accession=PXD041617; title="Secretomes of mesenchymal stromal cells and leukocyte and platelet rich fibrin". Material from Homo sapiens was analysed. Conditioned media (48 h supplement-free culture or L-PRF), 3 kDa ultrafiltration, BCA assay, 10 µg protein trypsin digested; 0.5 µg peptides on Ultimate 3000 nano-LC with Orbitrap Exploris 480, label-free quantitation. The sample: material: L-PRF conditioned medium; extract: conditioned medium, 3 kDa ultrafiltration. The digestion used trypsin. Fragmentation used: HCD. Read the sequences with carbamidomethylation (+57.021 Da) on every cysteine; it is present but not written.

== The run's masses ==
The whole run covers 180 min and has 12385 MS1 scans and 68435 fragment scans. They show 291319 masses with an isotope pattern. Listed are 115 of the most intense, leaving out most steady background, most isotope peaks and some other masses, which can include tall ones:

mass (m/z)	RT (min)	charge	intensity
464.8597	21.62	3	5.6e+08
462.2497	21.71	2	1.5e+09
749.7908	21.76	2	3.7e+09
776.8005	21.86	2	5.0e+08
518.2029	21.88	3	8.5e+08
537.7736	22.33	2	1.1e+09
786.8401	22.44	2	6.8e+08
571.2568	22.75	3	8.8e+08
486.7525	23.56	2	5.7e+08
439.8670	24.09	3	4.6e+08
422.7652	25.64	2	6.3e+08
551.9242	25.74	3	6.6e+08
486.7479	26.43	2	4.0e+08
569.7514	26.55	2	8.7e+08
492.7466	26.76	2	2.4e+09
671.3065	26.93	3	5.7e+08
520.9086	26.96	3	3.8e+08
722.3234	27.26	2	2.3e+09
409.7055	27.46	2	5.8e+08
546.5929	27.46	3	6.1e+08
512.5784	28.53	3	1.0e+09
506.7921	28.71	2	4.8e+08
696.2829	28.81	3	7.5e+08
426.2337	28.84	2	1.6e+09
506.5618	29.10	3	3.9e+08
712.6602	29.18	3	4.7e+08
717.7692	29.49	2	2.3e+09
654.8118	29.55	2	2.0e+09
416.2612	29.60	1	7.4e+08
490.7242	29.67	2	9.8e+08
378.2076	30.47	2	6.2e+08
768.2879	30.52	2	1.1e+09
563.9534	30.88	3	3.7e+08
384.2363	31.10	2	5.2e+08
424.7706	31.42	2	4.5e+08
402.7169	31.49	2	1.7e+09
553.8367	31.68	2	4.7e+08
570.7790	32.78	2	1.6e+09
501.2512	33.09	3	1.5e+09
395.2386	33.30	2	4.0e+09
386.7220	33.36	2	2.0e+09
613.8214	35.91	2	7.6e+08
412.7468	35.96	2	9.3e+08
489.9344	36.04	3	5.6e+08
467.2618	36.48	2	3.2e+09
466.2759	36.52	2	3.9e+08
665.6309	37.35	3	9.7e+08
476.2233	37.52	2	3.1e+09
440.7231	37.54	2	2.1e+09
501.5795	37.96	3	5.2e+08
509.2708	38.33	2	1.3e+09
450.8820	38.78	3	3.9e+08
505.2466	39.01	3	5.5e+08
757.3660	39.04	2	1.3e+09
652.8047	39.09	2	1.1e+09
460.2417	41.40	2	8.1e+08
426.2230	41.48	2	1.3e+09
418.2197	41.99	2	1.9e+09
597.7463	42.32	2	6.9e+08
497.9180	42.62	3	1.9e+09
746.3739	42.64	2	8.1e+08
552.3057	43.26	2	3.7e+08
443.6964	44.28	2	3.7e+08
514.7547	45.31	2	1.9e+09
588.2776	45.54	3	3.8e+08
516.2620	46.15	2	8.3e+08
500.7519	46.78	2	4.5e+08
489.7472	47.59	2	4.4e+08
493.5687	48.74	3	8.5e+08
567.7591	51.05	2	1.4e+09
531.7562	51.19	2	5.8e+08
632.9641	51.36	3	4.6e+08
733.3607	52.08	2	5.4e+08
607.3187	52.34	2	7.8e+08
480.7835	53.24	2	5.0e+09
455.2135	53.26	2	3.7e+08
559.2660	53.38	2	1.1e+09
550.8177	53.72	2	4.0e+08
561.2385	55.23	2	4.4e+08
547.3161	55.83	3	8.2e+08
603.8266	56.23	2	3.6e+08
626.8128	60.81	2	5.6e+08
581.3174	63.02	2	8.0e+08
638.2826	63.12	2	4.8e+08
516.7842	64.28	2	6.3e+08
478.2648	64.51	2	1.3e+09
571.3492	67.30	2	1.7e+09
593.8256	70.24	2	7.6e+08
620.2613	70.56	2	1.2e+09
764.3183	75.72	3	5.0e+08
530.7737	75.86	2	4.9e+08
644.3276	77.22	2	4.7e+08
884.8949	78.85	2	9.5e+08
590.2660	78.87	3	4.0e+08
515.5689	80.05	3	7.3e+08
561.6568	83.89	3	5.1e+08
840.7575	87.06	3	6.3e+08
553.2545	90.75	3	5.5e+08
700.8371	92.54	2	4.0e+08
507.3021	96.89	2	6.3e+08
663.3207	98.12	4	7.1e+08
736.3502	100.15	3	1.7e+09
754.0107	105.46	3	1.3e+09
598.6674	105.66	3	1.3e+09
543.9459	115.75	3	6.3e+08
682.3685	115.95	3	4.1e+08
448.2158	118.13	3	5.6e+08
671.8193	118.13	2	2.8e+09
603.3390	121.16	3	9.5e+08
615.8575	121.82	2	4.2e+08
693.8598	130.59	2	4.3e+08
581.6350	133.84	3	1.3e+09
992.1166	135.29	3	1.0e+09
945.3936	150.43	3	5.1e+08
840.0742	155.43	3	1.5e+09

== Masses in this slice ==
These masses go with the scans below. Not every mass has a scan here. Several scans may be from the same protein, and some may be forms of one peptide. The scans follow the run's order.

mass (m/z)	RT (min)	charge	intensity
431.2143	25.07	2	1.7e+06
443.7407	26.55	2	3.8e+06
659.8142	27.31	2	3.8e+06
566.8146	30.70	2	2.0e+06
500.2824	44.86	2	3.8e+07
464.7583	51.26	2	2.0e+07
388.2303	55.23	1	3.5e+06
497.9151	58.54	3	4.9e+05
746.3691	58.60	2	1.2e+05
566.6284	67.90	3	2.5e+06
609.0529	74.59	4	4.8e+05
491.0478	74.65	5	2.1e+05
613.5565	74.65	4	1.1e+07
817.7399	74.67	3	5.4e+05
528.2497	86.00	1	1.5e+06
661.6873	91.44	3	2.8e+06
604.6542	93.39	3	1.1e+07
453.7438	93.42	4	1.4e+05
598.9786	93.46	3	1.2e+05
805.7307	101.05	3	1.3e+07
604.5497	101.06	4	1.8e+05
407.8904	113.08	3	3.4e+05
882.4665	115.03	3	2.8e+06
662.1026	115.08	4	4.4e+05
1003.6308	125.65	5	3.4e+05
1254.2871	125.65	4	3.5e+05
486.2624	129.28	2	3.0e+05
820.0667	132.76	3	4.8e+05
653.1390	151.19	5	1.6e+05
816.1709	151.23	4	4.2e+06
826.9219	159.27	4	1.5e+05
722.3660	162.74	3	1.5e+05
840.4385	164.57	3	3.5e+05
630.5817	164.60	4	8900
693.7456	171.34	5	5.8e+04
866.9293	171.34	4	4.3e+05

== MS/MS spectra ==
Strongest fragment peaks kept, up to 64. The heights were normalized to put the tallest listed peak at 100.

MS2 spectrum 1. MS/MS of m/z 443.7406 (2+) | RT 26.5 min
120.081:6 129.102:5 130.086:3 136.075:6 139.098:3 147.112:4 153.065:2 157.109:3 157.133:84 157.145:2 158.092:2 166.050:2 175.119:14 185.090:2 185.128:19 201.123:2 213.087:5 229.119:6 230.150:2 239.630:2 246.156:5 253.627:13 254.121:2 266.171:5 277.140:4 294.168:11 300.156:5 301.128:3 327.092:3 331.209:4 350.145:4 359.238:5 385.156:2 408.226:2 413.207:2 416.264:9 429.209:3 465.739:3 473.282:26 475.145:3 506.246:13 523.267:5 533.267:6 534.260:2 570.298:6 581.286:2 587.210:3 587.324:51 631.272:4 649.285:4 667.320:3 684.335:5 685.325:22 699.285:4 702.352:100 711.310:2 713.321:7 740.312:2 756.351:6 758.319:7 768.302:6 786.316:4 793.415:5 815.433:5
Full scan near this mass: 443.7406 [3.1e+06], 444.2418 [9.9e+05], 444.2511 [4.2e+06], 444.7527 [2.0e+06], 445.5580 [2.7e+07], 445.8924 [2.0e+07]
Peak assignments: y1 175.119, y2 246.156, y3 359.238, y4 416.264, y5 473.282, y6 587.324, y6^2+ 294.168, y7 702.352, y8 815.433, y8^2+ 408.226, b2 185.128, b3 300.156, y1-H2O 157.109, y1-NH3 158.092, y6-NH3 570.298, y7-H2O 684.335, y7-NH3 685.325, a2 157.133, int LD-CO 201.123, int LD 229.119
Leading candidate: ALDNGGLAR (confidence 99%)
From: Inter-alpha-trypsin inhibitor heavy chain H4 (ITIH4, Q14624)

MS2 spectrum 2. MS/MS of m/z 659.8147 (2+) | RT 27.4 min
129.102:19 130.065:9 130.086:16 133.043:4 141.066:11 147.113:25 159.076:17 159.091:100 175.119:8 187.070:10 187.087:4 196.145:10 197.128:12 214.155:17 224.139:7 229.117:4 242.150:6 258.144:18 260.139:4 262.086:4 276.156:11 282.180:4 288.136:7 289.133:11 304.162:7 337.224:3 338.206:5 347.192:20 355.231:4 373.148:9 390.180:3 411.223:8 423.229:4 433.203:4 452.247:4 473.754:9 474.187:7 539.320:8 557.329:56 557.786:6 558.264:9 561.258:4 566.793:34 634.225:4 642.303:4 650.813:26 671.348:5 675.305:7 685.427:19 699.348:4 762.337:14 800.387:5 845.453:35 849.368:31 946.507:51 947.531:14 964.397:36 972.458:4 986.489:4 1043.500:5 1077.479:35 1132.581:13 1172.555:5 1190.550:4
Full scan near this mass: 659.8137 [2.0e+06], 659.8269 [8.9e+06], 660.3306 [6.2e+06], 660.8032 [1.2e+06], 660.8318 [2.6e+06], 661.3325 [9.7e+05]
Peak assignments: y1 175.119, y2 304.162, y3 433.203, y4 561.258, y5 675.305, y6 762.337, y7 849.368, y8 964.397, y9 1077.479, b2 242.150, b3 355.231, y8-NH3^2+ 474.187, y10-H2O 1172.555, b2-H2O 224.139, b3-H2O 337.224, b3-NH3 338.206, b4-H2O 452.247, a2 214.155, precursor-H2O^2+ 650.813
Leading candidate: QLLDSSNQEER (confidence 99%)
From: Inter-alpha-trypsin inhibitor heavy chain H4 (ITIH4, Q14624)

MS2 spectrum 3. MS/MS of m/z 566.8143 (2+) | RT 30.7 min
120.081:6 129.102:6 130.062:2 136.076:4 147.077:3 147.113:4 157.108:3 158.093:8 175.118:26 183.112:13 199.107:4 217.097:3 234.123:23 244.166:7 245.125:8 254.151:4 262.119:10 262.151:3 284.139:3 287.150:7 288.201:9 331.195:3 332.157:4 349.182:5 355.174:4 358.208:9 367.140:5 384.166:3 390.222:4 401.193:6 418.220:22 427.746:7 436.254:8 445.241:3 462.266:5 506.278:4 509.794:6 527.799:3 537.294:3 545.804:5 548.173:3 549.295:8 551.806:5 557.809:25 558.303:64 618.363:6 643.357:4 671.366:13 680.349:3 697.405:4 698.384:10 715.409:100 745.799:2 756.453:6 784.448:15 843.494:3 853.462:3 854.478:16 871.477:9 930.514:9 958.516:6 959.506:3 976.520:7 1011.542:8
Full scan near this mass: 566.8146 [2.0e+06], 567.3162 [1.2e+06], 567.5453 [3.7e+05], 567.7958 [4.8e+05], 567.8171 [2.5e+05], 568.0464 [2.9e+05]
Peak assignments: y1 175.118, y2 262.151, y3 349.182, y4 462.266, y6 618.363, y7 715.409, y7^2+ 358.208, y8^2+ 436.254, y9^2+ 509.794, b2 262.119, b3 418.220, b6 671.366, b7 784.448, b8 871.477, b9 958.516, y1-H2O 157.108, y1-NH3 158.093, y2-NH3 245.125, y3-NH3 332.157, y4-NH3 445.241, y7-H2O 697.405, y7-NH3 698.384, y8-NH3 854.478, y8-NH3^2+ 427.746, b3-NH3 401.193, b8-H2O 853.462, a2 234.123, a3 390.222, a7 756.453, a9 930.514, precursor-H2O^2+ 557.809, precursor-NH3^2+ 558.303, int PGV 254.151, imm. F 120.081
Leading candidate: NFRPGVLSSR (confidence 99%)
From: Inter-alpha-trypsin inhibitor heavy chain H4 (ITIH4, Q14624)

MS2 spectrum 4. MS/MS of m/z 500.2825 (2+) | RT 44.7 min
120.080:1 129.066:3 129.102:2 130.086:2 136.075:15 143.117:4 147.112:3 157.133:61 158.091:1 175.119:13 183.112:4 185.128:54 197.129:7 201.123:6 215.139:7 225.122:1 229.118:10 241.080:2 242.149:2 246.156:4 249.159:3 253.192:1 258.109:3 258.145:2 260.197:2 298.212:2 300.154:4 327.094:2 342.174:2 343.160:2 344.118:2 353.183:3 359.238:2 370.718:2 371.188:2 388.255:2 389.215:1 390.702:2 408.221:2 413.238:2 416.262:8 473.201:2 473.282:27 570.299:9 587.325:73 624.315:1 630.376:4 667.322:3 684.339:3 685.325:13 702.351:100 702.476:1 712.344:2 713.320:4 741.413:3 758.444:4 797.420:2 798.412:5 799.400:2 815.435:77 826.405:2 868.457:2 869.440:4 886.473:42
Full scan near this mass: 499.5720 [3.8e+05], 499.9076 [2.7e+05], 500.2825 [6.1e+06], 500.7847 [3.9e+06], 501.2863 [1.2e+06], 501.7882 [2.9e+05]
Against scan 1, the neutral mass is about 113.08 Da heavier. Shared peaks include scan 1's y2, y3, y4, y5, y6, y7, y8 and y8^2+. Shifted by that mass: that scan's b2 to 298.212 (b3 here), b3 to 413.238 (b4 here).
Peak assignments: y1 175.119, y2 246.156, y3 359.238, y4 416.262, y5 473.282, y6 587.325, y7 702.351, y8 815.435, y8^2+ 408.221, y9 886.473, b2 185.128, b3 298.212, b4 413.238, y1-NH3 158.091, y6-NH3 570.299, y7-H2O 684.339, y7-NH3 685.325, y8-H2O 797.420, y8-NH3 798.412, y9-H2O 868.457, y9-NH3 869.440, a2 157.133, int LD-CO 201.123, int LD 229.118, int GLA 242.149, int ALD 300.154, int NGGL 342.174, int LDN 343.160, int DNGG 344.118
Leading candidate: LALDNGGLAR (confidence 99%)
From: Inter-alpha-trypsin inhibitor heavy chain H4 (ITIH4, Q14624)

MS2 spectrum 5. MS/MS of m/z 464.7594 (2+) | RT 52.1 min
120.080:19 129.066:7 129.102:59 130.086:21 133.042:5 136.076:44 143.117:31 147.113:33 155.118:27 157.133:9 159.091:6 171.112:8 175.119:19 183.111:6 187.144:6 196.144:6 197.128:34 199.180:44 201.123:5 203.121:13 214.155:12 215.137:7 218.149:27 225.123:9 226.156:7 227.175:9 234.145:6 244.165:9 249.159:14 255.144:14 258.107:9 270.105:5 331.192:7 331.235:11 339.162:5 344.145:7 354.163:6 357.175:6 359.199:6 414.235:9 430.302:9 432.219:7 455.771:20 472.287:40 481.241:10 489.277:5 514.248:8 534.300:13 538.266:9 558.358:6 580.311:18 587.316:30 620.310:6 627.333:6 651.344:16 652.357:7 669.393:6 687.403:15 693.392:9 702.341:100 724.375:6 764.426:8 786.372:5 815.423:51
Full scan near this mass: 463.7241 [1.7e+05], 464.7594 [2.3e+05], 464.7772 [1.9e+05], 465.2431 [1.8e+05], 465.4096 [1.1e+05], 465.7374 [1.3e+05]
Peak assignments: y1 175.119, y4 472.287, y5 587.316, y6 702.341, y7 815.423, b2 227.175, y2-NH3 255.144, a2 199.180, int LDD 344.145
Leading candidate: ILDDLSPR (confidence 99%)
From: Inter-alpha-trypsin inhibitor heavy chain H4 (ITIH4, Q14624)

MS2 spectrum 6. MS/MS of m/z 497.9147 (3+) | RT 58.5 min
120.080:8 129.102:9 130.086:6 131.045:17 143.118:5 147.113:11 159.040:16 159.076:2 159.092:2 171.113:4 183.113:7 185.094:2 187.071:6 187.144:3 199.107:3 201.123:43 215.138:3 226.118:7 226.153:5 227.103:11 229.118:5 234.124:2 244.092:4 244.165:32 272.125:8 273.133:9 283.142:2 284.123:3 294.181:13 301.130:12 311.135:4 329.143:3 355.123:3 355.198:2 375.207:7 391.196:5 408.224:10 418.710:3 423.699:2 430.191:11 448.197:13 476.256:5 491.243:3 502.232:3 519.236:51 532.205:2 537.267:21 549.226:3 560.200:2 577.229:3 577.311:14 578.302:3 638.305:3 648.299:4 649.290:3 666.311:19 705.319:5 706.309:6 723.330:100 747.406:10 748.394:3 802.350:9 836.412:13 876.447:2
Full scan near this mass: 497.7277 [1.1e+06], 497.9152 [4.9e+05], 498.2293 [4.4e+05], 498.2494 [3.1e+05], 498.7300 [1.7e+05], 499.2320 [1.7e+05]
Peak assignments: y1 147.113, y2 244.165, y3 375.207, y4 476.256, y7 747.406, y8 876.447, b2 301.130, b3 448.197, b4 519.236, b7 802.350, y1-H2O 129.102, y1-NH3 130.086, y2-H2O 226.153, b3-H2O 430.191, a2 273.133, a4 491.243, int PEG 284.123, imm. F 120.080
Leading candidate: HYFAPEGLTTMPK (confidence 99%)
From: Inter-alpha-trypsin inhibitor heavy chain H4 (ITIH4, Q14624)

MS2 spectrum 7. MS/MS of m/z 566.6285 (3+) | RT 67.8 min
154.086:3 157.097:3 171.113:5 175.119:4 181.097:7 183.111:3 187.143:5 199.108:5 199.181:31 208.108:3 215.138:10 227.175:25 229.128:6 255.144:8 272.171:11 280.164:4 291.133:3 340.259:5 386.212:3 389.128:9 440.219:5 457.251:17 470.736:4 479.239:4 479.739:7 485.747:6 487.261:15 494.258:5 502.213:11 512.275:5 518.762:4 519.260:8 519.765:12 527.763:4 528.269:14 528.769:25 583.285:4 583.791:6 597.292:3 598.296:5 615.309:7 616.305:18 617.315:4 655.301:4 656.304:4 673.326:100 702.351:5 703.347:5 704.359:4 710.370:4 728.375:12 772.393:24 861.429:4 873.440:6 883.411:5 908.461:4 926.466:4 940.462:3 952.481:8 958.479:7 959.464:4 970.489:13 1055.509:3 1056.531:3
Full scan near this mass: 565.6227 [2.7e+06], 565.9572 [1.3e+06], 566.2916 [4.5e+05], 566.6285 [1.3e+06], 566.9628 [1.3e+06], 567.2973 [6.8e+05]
Peak assignments: y1 175.119, y2 272.171, y3 386.212, y4 487.261, y5 616.305, y6 673.326, y7 772.393, y8 873.440, y9 970.489, y9^2+ 485.747, b2 227.175, b3 340.259, b7 728.375, y2-NH3 255.144, y5-H2O 598.296, y6-NH3 656.304, y9-H2O 952.481, b7-H2O 710.370, b9-H2O 908.461, a2 199.181, int VG 157.097, int PT-CO 171.113, int PT-H2O 181.097, int LT-CO 187.143, int PT 199.108, int LT 215.138, int TDGD 389.128
Leading candidate: ILLTDGDPTVGETNPR (confidence 99%)
From: Inter-alpha-trypsin inhibitor heavy chain H4 (ITIH4, Q14624)

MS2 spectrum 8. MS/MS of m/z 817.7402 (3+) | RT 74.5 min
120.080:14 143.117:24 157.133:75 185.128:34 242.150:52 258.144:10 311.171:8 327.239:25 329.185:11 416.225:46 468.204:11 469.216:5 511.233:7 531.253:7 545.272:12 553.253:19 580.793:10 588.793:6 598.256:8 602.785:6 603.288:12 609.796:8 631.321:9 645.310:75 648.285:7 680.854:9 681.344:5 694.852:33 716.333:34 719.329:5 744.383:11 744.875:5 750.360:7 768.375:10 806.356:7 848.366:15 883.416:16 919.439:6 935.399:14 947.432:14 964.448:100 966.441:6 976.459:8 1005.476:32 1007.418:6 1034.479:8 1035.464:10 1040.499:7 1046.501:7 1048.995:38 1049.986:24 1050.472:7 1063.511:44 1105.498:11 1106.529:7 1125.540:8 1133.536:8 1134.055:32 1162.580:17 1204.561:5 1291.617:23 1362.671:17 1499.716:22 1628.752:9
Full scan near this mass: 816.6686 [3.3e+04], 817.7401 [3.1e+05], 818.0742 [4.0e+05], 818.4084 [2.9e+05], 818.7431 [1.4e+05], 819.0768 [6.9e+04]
Peak assignments: y4 416.225, y5 531.253, y7 716.333, y9 964.448, y10 1063.511, y11 1162.580, y12 1291.617, y13 1362.671, y14 1499.716, y14^2+ 750.360, y15 1628.752, y16^2+ 883.416, y18^2+ 1005.476, y19^2+ 1048.995, y21^2+ 1134.055, b2 185.128, b3 242.150, b10^2+ 545.272, b11^2+ 580.793, b12^2+ 645.310, b13^2+ 694.852, b14^2+ 744.383, y9-NH3 947.432, y10-NH3 1046.501, y21-NH3^2+ 1125.540, a2 157.133, int GIS 258.144, int SPFH 469.216, int PFHEH 648.285, int PFHEHA 719.329, imm. F 120.080
Leading candidate: ALGISPFHEHAEVVFTANDSGPR (confidence 99%)
From: Transthyretin (TTR, P02766)

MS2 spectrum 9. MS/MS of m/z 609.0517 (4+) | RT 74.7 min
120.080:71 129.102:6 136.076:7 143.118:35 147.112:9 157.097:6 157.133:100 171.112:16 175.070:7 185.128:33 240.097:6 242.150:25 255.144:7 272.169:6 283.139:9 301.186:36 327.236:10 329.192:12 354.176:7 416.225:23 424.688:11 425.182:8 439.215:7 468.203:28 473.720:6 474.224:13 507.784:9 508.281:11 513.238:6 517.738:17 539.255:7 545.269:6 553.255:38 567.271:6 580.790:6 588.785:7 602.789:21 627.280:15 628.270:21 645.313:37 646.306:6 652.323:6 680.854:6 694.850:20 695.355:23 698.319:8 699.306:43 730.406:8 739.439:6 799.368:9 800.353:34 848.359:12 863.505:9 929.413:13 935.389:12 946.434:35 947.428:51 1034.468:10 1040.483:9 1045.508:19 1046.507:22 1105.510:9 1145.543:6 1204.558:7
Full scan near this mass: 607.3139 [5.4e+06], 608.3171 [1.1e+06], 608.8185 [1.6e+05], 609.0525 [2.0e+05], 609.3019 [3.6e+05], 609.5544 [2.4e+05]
Compared with scan 8, this peptide measures about 18.02 Da lighter. Recurring here: that scan's b2, b3, b10^2+, b11^2+, b12^2+, b13^2+ and y4. Shifted by that mass: scan 8's y5 to 513.238, y7 to 698.319, y9 to 946.434, y10 to 1045.508.
Peak assignments: y2 272.169, y3 329.192, y4 416.225, y5 513.238, y6 627.280, y7 698.319, y8 799.368, y9 946.434, y9^2+ 473.720, y10 1045.508, b2 185.128, b3 242.150, b10^2+ 545.269, b11^2+ 580.790, b12^2+ 645.313, b13^2+ 694.850, y2-NH3 255.144, y9-NH3 929.413, a2 157.133, int LG-CO 143.118, int LG 171.112, imm. F 120.080, b13^2+ 13C 695.355, y10 13C 1046.507
Leading candidate: ALGISPFHEHAEVVFTAND(-h2o)SGPR (confidence 85%)
From: Transthyretin (TTR, P02766)

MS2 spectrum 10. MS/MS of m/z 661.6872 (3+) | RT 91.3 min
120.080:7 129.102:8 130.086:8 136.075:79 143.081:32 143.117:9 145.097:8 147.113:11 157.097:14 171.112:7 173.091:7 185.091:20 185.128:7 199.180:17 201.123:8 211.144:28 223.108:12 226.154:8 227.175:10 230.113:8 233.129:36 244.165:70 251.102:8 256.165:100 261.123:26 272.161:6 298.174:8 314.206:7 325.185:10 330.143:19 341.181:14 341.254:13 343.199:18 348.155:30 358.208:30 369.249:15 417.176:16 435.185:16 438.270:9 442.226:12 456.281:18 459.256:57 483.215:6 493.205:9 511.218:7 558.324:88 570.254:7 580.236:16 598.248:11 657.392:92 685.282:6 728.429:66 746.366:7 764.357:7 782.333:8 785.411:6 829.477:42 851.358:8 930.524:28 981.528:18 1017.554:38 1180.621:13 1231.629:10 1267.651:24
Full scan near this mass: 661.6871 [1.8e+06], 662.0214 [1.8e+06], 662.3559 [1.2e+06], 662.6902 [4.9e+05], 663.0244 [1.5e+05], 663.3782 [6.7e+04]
Peak assignments: y1 147.113, y2 244.165, y3 358.208, y4 459.256, y5 558.324, y6 657.392, y7 728.429, y8 829.477, y9 930.524, y10 1017.554, y11 1180.621, y12 1267.651, b2 143.081, b3 256.165, b4 369.249, b5 456.281, y1-H2O 129.102, y1-NH3 130.086, y2-H2O 226.154, y3-NH3 341.181, y4-NH3 442.226, b5-H2O 438.270, b8-H2O 785.411, a4 341.254, int AV-CO 143.117, int TA-CO 145.097, int SP-CO 157.097, int AV 171.112, int TA 173.091, int SP 185.091, int AL 185.128, int LL-CO 199.180, int LS 201.123, int YS-CO 223.108, int LL 227.175, int PY-CO 233.129, int YS 251.102, int PY 261.123, int TAV 272.161, int LSP 298.174, int LLS 314.206, int SPY-H2O 330.143, int SPY 348.155, int SPYS 435.185, int PYSY 511.218, int PYSYS 598.248, imm. Y 136.075
Leading candidate: AALLSPYSYSTTAVVTNPK (confidence 99%)
From: Transthyretin (TTR, P02766)

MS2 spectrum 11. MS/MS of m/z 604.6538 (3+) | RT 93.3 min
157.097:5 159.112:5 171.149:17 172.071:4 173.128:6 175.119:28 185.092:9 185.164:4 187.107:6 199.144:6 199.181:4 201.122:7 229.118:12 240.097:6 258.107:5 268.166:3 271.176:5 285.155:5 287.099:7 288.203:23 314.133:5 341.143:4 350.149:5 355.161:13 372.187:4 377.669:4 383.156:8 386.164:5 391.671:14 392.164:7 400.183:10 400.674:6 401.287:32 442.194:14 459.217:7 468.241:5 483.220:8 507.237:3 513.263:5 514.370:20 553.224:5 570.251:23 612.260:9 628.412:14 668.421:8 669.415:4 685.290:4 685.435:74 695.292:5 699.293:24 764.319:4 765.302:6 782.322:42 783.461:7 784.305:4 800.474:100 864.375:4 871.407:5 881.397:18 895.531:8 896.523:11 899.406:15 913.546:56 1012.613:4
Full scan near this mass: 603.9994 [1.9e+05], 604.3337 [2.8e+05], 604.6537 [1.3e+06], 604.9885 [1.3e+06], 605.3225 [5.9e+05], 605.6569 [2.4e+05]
Peak assignments: y1 175.119, y2 288.203, y3 401.287, y4 514.370, y5 628.412, y6 685.435, y8 913.546, y9 1012.613, b2 185.092, b3 314.133, b4 442.194, b5 570.251, b6 699.293, b8 899.406, y2-NH3 271.176, y8-H2O 895.531, y8-NH3 896.523, b5-NH3 553.224, b8-H2O 881.397, a2 157.097, int GN 172.071, int TV-CO 173.128, int TV 201.122, int LD 229.118, int EQ-H2O 240.097, int EQ 258.107, int GNL 285.155, int DGN 287.099, int PEQ 355.161, int EQQ 386.164, int LDGN 400.183, int PEQQ 483.220, int PEQQE 612.260
Leading candidate: SPEQQETVLDGNLIIR (confidence 99%)
From: Inter-alpha-trypsin inhibitor heavy chain H4 (ITIH4, Q14624)

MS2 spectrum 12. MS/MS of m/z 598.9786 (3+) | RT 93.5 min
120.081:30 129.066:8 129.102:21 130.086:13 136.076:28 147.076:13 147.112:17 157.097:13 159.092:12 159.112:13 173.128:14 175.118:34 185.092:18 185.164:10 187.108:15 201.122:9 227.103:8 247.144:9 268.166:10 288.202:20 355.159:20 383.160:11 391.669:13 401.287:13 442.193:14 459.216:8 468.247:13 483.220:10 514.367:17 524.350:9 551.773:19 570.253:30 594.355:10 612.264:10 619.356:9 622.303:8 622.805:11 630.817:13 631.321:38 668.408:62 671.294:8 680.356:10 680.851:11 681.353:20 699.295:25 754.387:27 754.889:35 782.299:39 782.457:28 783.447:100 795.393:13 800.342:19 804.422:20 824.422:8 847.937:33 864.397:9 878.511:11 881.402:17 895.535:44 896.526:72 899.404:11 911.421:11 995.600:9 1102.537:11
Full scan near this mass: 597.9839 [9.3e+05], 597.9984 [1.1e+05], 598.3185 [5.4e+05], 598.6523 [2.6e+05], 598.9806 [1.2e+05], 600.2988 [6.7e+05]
Relative to scan 11, the neutral mass is about 17.03 Da lighter. Shared peaks include scan 11's b4, b5, b6, b8, y1, y2, y3 and y4. Moved by the same mass: scan 11's y6 to 668.408, y8 to 896.526, y9 to 995.600.
Peak assignments: y1 175.118, y2 288.202, y3 401.287, y4 514.367, y6 668.408, y7 783.447, y8 896.526, y9 995.600, b2 185.092, b4 442.193, b5 570.253, b6 699.295, b7 800.342, b8 899.404, y5-NH3 594.355, y8-H2O 878.511, b8-H2O 881.402, a2 157.097, int PEQ 355.159, int PEQQ 483.220, int PEQQE 612.264
Leading candidate: SPEQQETVLDGN(-nh3)LIIR (confidence 75%)
From: Inter-alpha-trypsin inhibitor heavy chain H4 (ITIH4, Q14624), if the peptide is right

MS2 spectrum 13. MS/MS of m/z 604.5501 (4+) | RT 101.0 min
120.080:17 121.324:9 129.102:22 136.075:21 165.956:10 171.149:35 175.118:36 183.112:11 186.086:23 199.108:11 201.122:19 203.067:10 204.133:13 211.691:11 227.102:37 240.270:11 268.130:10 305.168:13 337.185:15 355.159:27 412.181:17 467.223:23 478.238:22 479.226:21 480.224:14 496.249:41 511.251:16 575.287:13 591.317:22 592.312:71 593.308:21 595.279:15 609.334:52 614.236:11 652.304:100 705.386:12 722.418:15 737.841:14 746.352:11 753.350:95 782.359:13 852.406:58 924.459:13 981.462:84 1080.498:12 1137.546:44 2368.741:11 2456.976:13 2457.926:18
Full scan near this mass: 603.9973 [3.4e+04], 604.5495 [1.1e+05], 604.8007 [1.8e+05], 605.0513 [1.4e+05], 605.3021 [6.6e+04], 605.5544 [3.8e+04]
Peak assignments: y1 175.118, y3 467.223, y4 595.279, y5 652.304, y6 753.350, y7 852.406, y8 981.462, y10 1137.546, y13^2+ 746.352, b2 186.086, b5 496.249, b6 609.334, b7 722.418, y13-NH3^2+ 737.841, b5-H2O 478.238, b5-NH3 479.226, b6-H2O 591.317, b6-NH3 592.312, b7-NH3 705.386, int LS-H2O 183.112, int PE-CO 199.108, int LS 201.122, int SD 203.067, int PE 227.102, int PEQ 355.159, int PEQG 412.181, int PEQGV 511.251, imm. Y 136.075
Leading candidate: QGPVNLLSDPEQGVEVTGQYER (confidence 99%)
From: Inter-alpha-trypsin inhibitor heavy chain H4 (ITIH4, Q14624)

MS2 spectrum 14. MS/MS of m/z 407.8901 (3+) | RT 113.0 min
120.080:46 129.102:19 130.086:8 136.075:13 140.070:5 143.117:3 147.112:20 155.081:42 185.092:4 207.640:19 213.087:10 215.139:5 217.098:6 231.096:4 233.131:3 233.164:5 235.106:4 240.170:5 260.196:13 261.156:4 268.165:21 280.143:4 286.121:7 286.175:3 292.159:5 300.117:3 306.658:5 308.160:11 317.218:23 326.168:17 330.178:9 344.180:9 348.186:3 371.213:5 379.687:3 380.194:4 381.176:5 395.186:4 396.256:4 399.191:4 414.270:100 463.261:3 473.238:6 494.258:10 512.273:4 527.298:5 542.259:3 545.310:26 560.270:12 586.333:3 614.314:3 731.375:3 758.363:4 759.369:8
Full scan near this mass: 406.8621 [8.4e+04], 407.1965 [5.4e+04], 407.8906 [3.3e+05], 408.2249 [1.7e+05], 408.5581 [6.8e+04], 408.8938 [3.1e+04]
Peak assignments: y1 147.112, y2 260.196, y3 317.218, y4 414.270, y4^2+ 207.640, y5 545.310, b2 231.096, b3 344.180, y1-H2O 129.102, y1-NH3 130.086, y4-H2O 396.256, b2-H2O 213.087, b3-H2O 326.168, b4-H2O 473.238, b5-H2O 560.270, int PG 155.081, int TL 215.139, int FS-H2O 217.098, int LF-CO 233.164, int FS 235.106, int LF 261.156, int PGL 268.165, int MPG 286.121, imm. F 120.080
Leading candidate: ETLFSVMPGLK (confidence 99%)
From: Inter-alpha-trypsin inhibitor heavy chain H4 (ITIH4, Q14624)

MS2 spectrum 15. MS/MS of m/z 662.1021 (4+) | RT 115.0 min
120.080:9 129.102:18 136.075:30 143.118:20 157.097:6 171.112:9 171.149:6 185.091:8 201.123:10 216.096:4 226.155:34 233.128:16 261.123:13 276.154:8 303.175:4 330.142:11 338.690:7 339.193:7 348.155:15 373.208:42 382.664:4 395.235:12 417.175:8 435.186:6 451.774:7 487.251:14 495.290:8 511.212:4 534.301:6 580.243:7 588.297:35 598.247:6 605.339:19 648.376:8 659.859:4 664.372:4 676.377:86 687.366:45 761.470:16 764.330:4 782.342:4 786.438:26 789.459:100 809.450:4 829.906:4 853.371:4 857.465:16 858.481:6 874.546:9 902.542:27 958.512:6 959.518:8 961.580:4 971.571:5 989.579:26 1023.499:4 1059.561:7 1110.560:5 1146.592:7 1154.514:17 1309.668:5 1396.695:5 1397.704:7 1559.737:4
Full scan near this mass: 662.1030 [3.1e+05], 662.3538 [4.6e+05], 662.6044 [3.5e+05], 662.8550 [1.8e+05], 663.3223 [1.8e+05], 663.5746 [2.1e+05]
Peak assignments: y2 276.154, y3 373.208, y4 487.251, y5 588.297, y6 687.366, y7 786.438, y8 857.465, y9 958.512, y10 1059.561, y11 1146.592, y12 1309.668, y13 1396.695, y14 1559.737, b4 534.301, b5 605.339, b5^2+ 303.175, b6 676.377, b6^2+ 338.690, b7 789.459, b7^2+ 395.235, b8 902.542, b8^2+ 451.774, b9 989.579, b9^2+ 495.290, b9-H2O 971.571, b12-H2O^2+ 659.859, a8 874.546, a9 961.580, int AV-CO 143.118, int SP-CO 157.097, int AV 171.112, int SP 185.091, int LS 201.123, int TN 216.096, int PK 226.155, int PY-CO 233.128, int PY 261.123, int SPY-H2O 330.142, int SPY 348.155, int SPYS 435.186, int PYSYS 598.247, imm. Y 136.075, y9 13C 959.518, y13 13C 1397.704
Leading candidate: RYTIAALLSPYSYSTTAVVTNPKE (confidence 99%)
From: Transthyretin (TTR, P02766)

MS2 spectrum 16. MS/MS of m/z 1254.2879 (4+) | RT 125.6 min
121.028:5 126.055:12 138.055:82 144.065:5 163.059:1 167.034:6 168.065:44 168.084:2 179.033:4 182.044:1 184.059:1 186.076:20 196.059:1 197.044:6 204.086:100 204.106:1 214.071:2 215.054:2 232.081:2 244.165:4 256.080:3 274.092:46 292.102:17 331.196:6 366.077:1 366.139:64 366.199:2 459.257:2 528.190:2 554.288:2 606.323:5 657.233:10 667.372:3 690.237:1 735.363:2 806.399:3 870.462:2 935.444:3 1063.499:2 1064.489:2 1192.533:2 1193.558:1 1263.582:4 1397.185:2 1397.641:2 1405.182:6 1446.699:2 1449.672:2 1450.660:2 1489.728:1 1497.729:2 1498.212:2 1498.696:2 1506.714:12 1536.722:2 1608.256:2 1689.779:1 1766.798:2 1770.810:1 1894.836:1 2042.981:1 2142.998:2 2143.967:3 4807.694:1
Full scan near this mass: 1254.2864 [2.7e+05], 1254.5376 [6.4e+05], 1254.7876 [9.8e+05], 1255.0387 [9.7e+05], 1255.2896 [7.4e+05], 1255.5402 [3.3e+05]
Peak assignments: y2 244.165, y3 331.196, y4 459.257, y5 606.323, y6 735.363, y7 806.399, y8 935.444, y9 1063.499, y10 1192.533, y11 1263.582, y13 1449.672, y14 1536.722, y16 1766.798, y17 1894.836, y19 2142.998, b5 554.288, b6 667.372, HexNAc fragment 138.055, HexNAc fragment 144.065, HexNAc-2H2O 168.065, HexNAc-H2O 186.076, HexNAc 204.086, NeuAc-H2O 274.092, NeuAc 292.102, HexHexNAc 366.139, Hex2HexNAc 528.190, HexHexNAcNeuAc 657.233, Y0^2+ 1405.182, Y1^2+ 1506.714, Y2^2+ 1608.256
Leading candidate: LPTQN(HexNAc4Hex5NeuAc2)ITFQTESSVAEQEAEFQSPK (confidence 90%)
From: Inter-alpha-trypsin inhibitor heavy chain H4 (ITIH4, Q14624)

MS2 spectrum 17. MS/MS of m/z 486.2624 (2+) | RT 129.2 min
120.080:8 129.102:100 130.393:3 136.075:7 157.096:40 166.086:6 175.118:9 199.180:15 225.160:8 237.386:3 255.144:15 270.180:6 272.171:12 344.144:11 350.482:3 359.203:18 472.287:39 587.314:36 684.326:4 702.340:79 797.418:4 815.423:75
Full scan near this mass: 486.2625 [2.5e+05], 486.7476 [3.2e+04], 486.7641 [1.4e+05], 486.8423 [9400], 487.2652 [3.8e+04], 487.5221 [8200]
Against scan 5, this peptide measures about 43.01 Da heavier. Shared peaks include that scan's y1, y4, y5, y6 and y7. Shifted by that mass: scan 5's b2 to 270.180.
Peak assignments: y1 175.118, y2 272.171, y3 359.203, y4 472.287, y5 587.314, y6 702.340, y7 815.423, b1 157.096, b2 270.180, y2-NH3 255.144, y6-H2O 684.326, a1 129.102, int LDD 344.144
Leading candidate: (carb)-ILDDLSPR (confidence 90%)
From: Inter-alpha-trypsin inhibitor heavy chain H4 (ITIH4, Q14624)

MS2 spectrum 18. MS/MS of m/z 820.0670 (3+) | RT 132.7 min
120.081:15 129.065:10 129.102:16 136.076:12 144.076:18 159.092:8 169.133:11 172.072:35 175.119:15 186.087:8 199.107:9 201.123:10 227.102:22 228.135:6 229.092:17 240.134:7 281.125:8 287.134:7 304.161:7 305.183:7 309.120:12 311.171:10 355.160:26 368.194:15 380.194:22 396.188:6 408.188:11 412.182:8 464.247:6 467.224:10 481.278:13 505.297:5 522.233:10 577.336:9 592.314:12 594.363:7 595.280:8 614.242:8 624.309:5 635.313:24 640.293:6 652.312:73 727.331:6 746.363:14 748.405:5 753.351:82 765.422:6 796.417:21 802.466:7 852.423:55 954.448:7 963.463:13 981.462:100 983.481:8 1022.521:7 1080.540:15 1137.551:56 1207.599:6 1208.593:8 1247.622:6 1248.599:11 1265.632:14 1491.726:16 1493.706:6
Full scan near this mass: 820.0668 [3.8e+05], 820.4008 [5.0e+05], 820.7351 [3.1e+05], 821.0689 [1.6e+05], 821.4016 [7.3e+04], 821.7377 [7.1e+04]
Compared with scan 13, this peptide measures about 43.01 Da heavier. The peaks in common include that scan's y3, y4, y5, y6, y7, y8, y10 and y13^2+. Shifted by that mass: that scan's b2 to 229.092, b7 to 765.422.
Peak assignments: y1 175.119, y2 304.161, y3 467.224, y4 595.280, y5 652.312, y6 753.351, y7 852.423, y8 981.462, y9 1080.540, y10 1137.551, y11 1265.632, y13 1491.726, y13^2+ 746.363, b1 172.072, b2 229.092, b7 765.422, y2-NH3 287.134, y8-H2O 963.463, y11-H2O 1247.622, y11-NH3 1248.599, y11-H2O^2+ 624.309, b3-NH3 309.120, b4-NH3 408.188, b5-NH3 522.233, b6-NH3 635.313, b7-NH3 748.405, a1 144.076, int QG 186.087, int PE-CO 199.107, int LS 201.123, int PE 227.102, int NL 228.135, int PVN 311.171, int PEQ 355.160, int GPVN 368.194, int PEQG 412.182, int PEQGVE 640.293, imm. Y 136.076
Leading candidate: (carb)-QGPVNLLSDPEQGVEVTGQYER (confidence 75%)
From: Inter-alpha-trypsin inhibitor heavy chain H4 (ITIH4, Q14624), if the peptide is right

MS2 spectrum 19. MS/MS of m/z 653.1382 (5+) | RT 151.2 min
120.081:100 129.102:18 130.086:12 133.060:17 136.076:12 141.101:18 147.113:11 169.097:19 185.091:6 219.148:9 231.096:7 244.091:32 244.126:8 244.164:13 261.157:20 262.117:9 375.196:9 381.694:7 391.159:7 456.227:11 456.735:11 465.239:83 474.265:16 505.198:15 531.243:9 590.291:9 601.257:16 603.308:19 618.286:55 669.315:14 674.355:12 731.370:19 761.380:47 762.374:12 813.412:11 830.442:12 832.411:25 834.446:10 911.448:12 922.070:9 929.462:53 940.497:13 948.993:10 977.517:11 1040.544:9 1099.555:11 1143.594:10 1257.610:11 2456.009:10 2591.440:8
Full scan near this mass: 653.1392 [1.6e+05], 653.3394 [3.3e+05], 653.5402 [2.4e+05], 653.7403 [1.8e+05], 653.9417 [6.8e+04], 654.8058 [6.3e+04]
Peak assignments: y1 147.113, y2 261.157, y4 474.265, y5 603.308, y6 674.355, y7 761.380, y8 832.411, y9 929.462, y9^2+ 465.239, y15^2+ 834.446, y17^2+ 948.993, y20^2+ 1099.555, y21^3+ 762.374, b2 244.091, b3 391.159, b4 505.198, b5 618.286, b6 731.370, b7 830.442, b8 977.517, y1-H2O 129.102, y1-NH3 130.086, y2-NH3 244.126, y9-H2O 911.448, y9-H2O^2+ 456.227, y17-NH3^2+ 940.497, y19-NH3^2+ 1040.544, y23-NH3^2+ 1257.610, b5-NH3 601.257, b7-NH3 813.412, a5 590.291, int PA-CO 141.101, int PA 169.097, int PS 185.091, int TE 231.096, int FN 262.117, imm. F 120.081
Leading candidate: DQFNLIVFSTEATQWRPSLVPASAENVNK (confidence 99%)
From: Inter-alpha-trypsin inhibitor heavy chain H4 (ITIH4, Q14624)

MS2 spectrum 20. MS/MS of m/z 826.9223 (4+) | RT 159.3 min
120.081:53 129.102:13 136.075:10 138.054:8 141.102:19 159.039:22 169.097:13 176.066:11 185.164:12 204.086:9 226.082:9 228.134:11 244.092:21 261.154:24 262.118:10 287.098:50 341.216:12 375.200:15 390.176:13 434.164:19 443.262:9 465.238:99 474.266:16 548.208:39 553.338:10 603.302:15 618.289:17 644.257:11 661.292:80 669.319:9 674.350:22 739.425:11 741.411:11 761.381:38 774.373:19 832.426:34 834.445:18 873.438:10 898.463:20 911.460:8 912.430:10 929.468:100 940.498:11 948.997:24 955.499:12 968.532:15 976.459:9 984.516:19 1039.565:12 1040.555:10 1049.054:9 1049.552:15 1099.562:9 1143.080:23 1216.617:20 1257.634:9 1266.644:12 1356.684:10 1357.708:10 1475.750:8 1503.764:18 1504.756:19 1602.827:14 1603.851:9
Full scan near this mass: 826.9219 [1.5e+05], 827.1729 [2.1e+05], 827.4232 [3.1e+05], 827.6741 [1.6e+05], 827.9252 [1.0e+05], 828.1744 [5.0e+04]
Relative to scan 19, this peptide measures about 43.01 Da heavier. Recurring here: scan 19's y6, y7, y8, y9, y9^2+, y15^2+, y17^2+ and y20^2+. Moved by the same mass: that scan's b2 to 287.098, b3 to 434.164, b4 to 548.208, b5 to 661.292, b6 to 774.373.
Peak assignments: y2 261.154, y4 474.266, y5 603.302, y6 674.350, y7 761.381, y8 832.426, y9 929.468, y9^2+ 465.238, y14^2+ 741.411, y15^2+ 834.445, y16^2+ 898.463, y17^2+ 948.997, y18^2+ 984.516, y19^2+ 1049.054, y20^2+ 1099.562, y21^2+ 1143.080, y22^2+ 1216.617, y28^3+ 1049.552, b1 159.039, b2 287.098, b3 434.164, b4 548.208, b5 661.292, b6 774.373, b7 873.438, y1-H2O 129.102, y9-H2O 911.460, y9-NH3 912.430, y17-NH3^2+ 940.498, y23-NH3^2+ 1257.634, b5-NH3 644.257, int PA-CO 141.102, int PA 169.097, int EN-H2O 226.082, int NL 228.134, int EN 244.092, int FN 262.118, int NLI 341.216, int FNL 375.200, int QFN 390.176, imm. F 120.081
Leading candidate: (carb)-DQFNLIVFSTEATQWRPSLVPASAENVNK (confidence 90%)
From: Inter-alpha-trypsin inhibitor heavy chain H4 (ITIH4, Q14624)

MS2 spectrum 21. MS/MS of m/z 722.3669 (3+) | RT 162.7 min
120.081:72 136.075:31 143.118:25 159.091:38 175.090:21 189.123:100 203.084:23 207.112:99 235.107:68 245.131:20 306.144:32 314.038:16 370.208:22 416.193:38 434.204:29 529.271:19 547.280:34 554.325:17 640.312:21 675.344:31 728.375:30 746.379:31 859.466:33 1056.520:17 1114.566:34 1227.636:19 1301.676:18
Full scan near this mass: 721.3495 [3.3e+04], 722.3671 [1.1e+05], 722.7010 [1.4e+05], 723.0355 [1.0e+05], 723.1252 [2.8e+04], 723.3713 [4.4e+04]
Peak assignments: y2 189.123, b2 235.107, b3 306.144, b5 434.204, b6 547.280, b7 675.344, b8 746.379, b9 859.466, b14 1301.676, b5-H2O 416.193, b6-H2O 529.271, b8-H2O 728.375, a2 207.112, int AM-CO 175.090, int AM 203.084, int ML 245.131, int AGIQ 370.208, imm. F 120.081
Leading candidate: SFAAGIQALGGTNINDAMLMAV (confidence 90%)
From: Inter-alpha-trypsin inhibitor heavy chain H4 (ITIH4, Q14624)

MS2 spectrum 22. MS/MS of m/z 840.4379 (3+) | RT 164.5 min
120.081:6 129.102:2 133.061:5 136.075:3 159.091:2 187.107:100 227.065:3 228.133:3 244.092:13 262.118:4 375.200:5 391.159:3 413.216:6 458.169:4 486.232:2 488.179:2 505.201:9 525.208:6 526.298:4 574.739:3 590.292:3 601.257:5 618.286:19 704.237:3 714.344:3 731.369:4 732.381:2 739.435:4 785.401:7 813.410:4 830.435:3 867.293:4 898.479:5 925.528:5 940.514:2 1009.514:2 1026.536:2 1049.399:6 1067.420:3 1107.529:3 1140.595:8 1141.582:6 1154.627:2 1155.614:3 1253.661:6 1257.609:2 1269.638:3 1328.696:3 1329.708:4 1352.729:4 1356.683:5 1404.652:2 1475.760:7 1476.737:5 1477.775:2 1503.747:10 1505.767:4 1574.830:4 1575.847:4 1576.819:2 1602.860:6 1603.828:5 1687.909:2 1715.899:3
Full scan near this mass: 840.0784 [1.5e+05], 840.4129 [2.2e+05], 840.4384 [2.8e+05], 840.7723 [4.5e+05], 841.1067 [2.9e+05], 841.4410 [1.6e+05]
Relative to scan 19, this peptide measures about 742.36 Da lighter. Recurring here: scan 19's b2, b3, b4, b5, b6 and b7.
Peak assignments: y2 187.107, y7 739.435, y8 925.528, y10 1154.627, b2 244.092, b3 391.159, b4 505.201, b5 618.286, b6 731.369, b7 830.435, b2-NH3 227.065, b4-NH3 488.179, b5-NH3 601.257, b6-NH3 714.344, b7-NH3 813.410, a5 590.292, int NL 228.133, int FN 262.118, int FNL 375.200, imm. F 120.081, imm. W 159.091
Leading candidate: DQFNLIVFSTEATQWRPSLVPA (confidence 90%)
From: Inter-alpha-trypsin inhibitor heavy chain H4 (ITIH4, Q14624)

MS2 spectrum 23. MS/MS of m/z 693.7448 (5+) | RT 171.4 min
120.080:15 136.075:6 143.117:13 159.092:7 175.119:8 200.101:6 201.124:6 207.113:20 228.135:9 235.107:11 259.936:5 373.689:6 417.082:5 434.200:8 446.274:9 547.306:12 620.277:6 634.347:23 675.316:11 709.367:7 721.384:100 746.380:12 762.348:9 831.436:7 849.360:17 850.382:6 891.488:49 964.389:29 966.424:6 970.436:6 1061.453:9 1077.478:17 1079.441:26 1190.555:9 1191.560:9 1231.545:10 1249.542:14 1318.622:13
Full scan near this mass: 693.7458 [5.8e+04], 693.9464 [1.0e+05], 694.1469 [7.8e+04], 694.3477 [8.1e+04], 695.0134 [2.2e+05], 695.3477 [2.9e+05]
Relative to scan 21, the neutral mass is about 1299.61 Da heavier. The peaks in common include that scan's b2, b5 and b8.
Peak assignments: y1 175.119, y5 675.316, y6 762.348, y7 849.360, y8 964.389, y9 1077.478, y10 1190.555, y11 1318.622, b2 235.107, b5 434.200, b8 746.380, a2 207.113, int AAG 200.101, int LGG 228.135, imm. F 120.080, y10 13C 1191.560
Leading candidate: SFAAGIQALGGTNINDAMLMAVQLLDSSNQEER (confidence 90%)
From: Inter-alpha-trypsin inhibitor heavy chain H4 (ITIH4, Q14624)

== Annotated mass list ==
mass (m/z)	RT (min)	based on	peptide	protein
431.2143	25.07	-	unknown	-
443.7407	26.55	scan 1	ALDNGGLAR	ITIH4
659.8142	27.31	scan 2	QLLDSSNQEER	ITIH4
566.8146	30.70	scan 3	NFRPGVLSSR	ITIH4
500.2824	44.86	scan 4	LALDNGGLAR	ITIH4
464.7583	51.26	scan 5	ILDDLSPR	ITIH4
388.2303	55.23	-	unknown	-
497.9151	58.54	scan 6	HYFAPEGLTTMPK	ITIH4
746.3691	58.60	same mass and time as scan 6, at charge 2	HYFAPEGLTTMPK	ITIH4
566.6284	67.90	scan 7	ILLTDGDPTVGETNPR	ITIH4
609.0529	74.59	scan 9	ALGISPFHEHAEVVFTAND(-h2o)SGPR	TTR
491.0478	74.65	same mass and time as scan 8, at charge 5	ALGISPFHEHAEVVFTANDSGPR	TTR
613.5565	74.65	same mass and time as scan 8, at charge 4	ALGISPFHEHAEVVFTANDSGPR	TTR
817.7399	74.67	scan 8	ALGISPFHEHAEVVFTANDSGPR	TTR
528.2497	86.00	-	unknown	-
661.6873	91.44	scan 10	AALLSPYSYSTTAVVTNPK	TTR
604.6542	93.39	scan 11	SPEQQETVLDGNLIIR	ITIH4
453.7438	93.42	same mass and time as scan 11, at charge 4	SPEQQETVLDGNLIIR	ITIH4
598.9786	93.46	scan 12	SPEQQETVLDGN(-nh3)LIIR (uncertain)	ITIH4, if the peptide is right
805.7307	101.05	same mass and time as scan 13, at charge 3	QGPVNLLSDPEQGVEVTGQYER	ITIH4
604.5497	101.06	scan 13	QGPVNLLSDPEQGVEVTGQYER	ITIH4
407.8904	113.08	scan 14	ETLFSVMPGLK	ITIH4
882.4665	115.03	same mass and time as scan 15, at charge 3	RYTIAALLSPYSYSTTAVVTNPKE	TTR
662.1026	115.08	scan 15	RYTIAALLSPYSYSTTAVVTNPKE	TTR
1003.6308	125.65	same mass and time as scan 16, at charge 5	LPTQN(HexNAc4Hex5NeuAc2)ITFQTESSVAEQEAEFQSPK	ITIH4
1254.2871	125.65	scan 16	LPTQN(HexNAc4Hex5NeuAc2)ITFQTESSVAEQEAEFQSPK	ITIH4
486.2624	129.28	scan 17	(carb)-ILDDLSPR	ITIH4
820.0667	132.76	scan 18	(carb)-QGPVNLLSDPEQGVEVTGQYER (uncertain)	ITIH4, if the peptide is right
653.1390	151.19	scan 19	DQFNLIVFSTEATQWRPSLVPASAENVNK	ITIH4
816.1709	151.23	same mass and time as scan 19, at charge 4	DQFNLIVFSTEATQWRPSLVPASAENVNK	ITIH4
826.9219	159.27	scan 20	(carb)-DQFNLIVFSTEATQWRPSLVPASAENVNK	ITIH4
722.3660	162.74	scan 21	SFAAGIQALGGTNINDAMLMAV	ITIH4
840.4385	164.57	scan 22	DQFNLIVFSTEATQWRPSLVPA	ITIH4
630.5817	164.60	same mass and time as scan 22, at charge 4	DQFNLIVFSTEATQWRPSLVPA	ITIH4
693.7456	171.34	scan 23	SFAAGIQALGGTNINDAMLMAVQLLDSSNQEER	ITIH4
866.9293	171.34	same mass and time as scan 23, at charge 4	SFAAGIQALGGTNINDAMLMAVQLLDSSNQEER	ITIH4

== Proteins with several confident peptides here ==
- Scans 1, 2, 3, 4, 5, 6, 7, 11, 13, 14, 16, 17, 19, 20, 21, 22 and 23: 15 peptides of Inter-alpha-trypsin inhibitor heavy chain H4 (ITIH4, Q14624). These scans cover residues 225-240, 261-273, 300-336, 339-371, 381-396, 429-438, 513-537, 659-668, 754-775 and 816-826 of its 930 residues. Scans 12 and 18 may belong here too.
- Scans 8, 9, 10 and 15: 3 peptides of Transthyretin (TTR, P02766). These scans cover residues 101-147 of its 147 residues.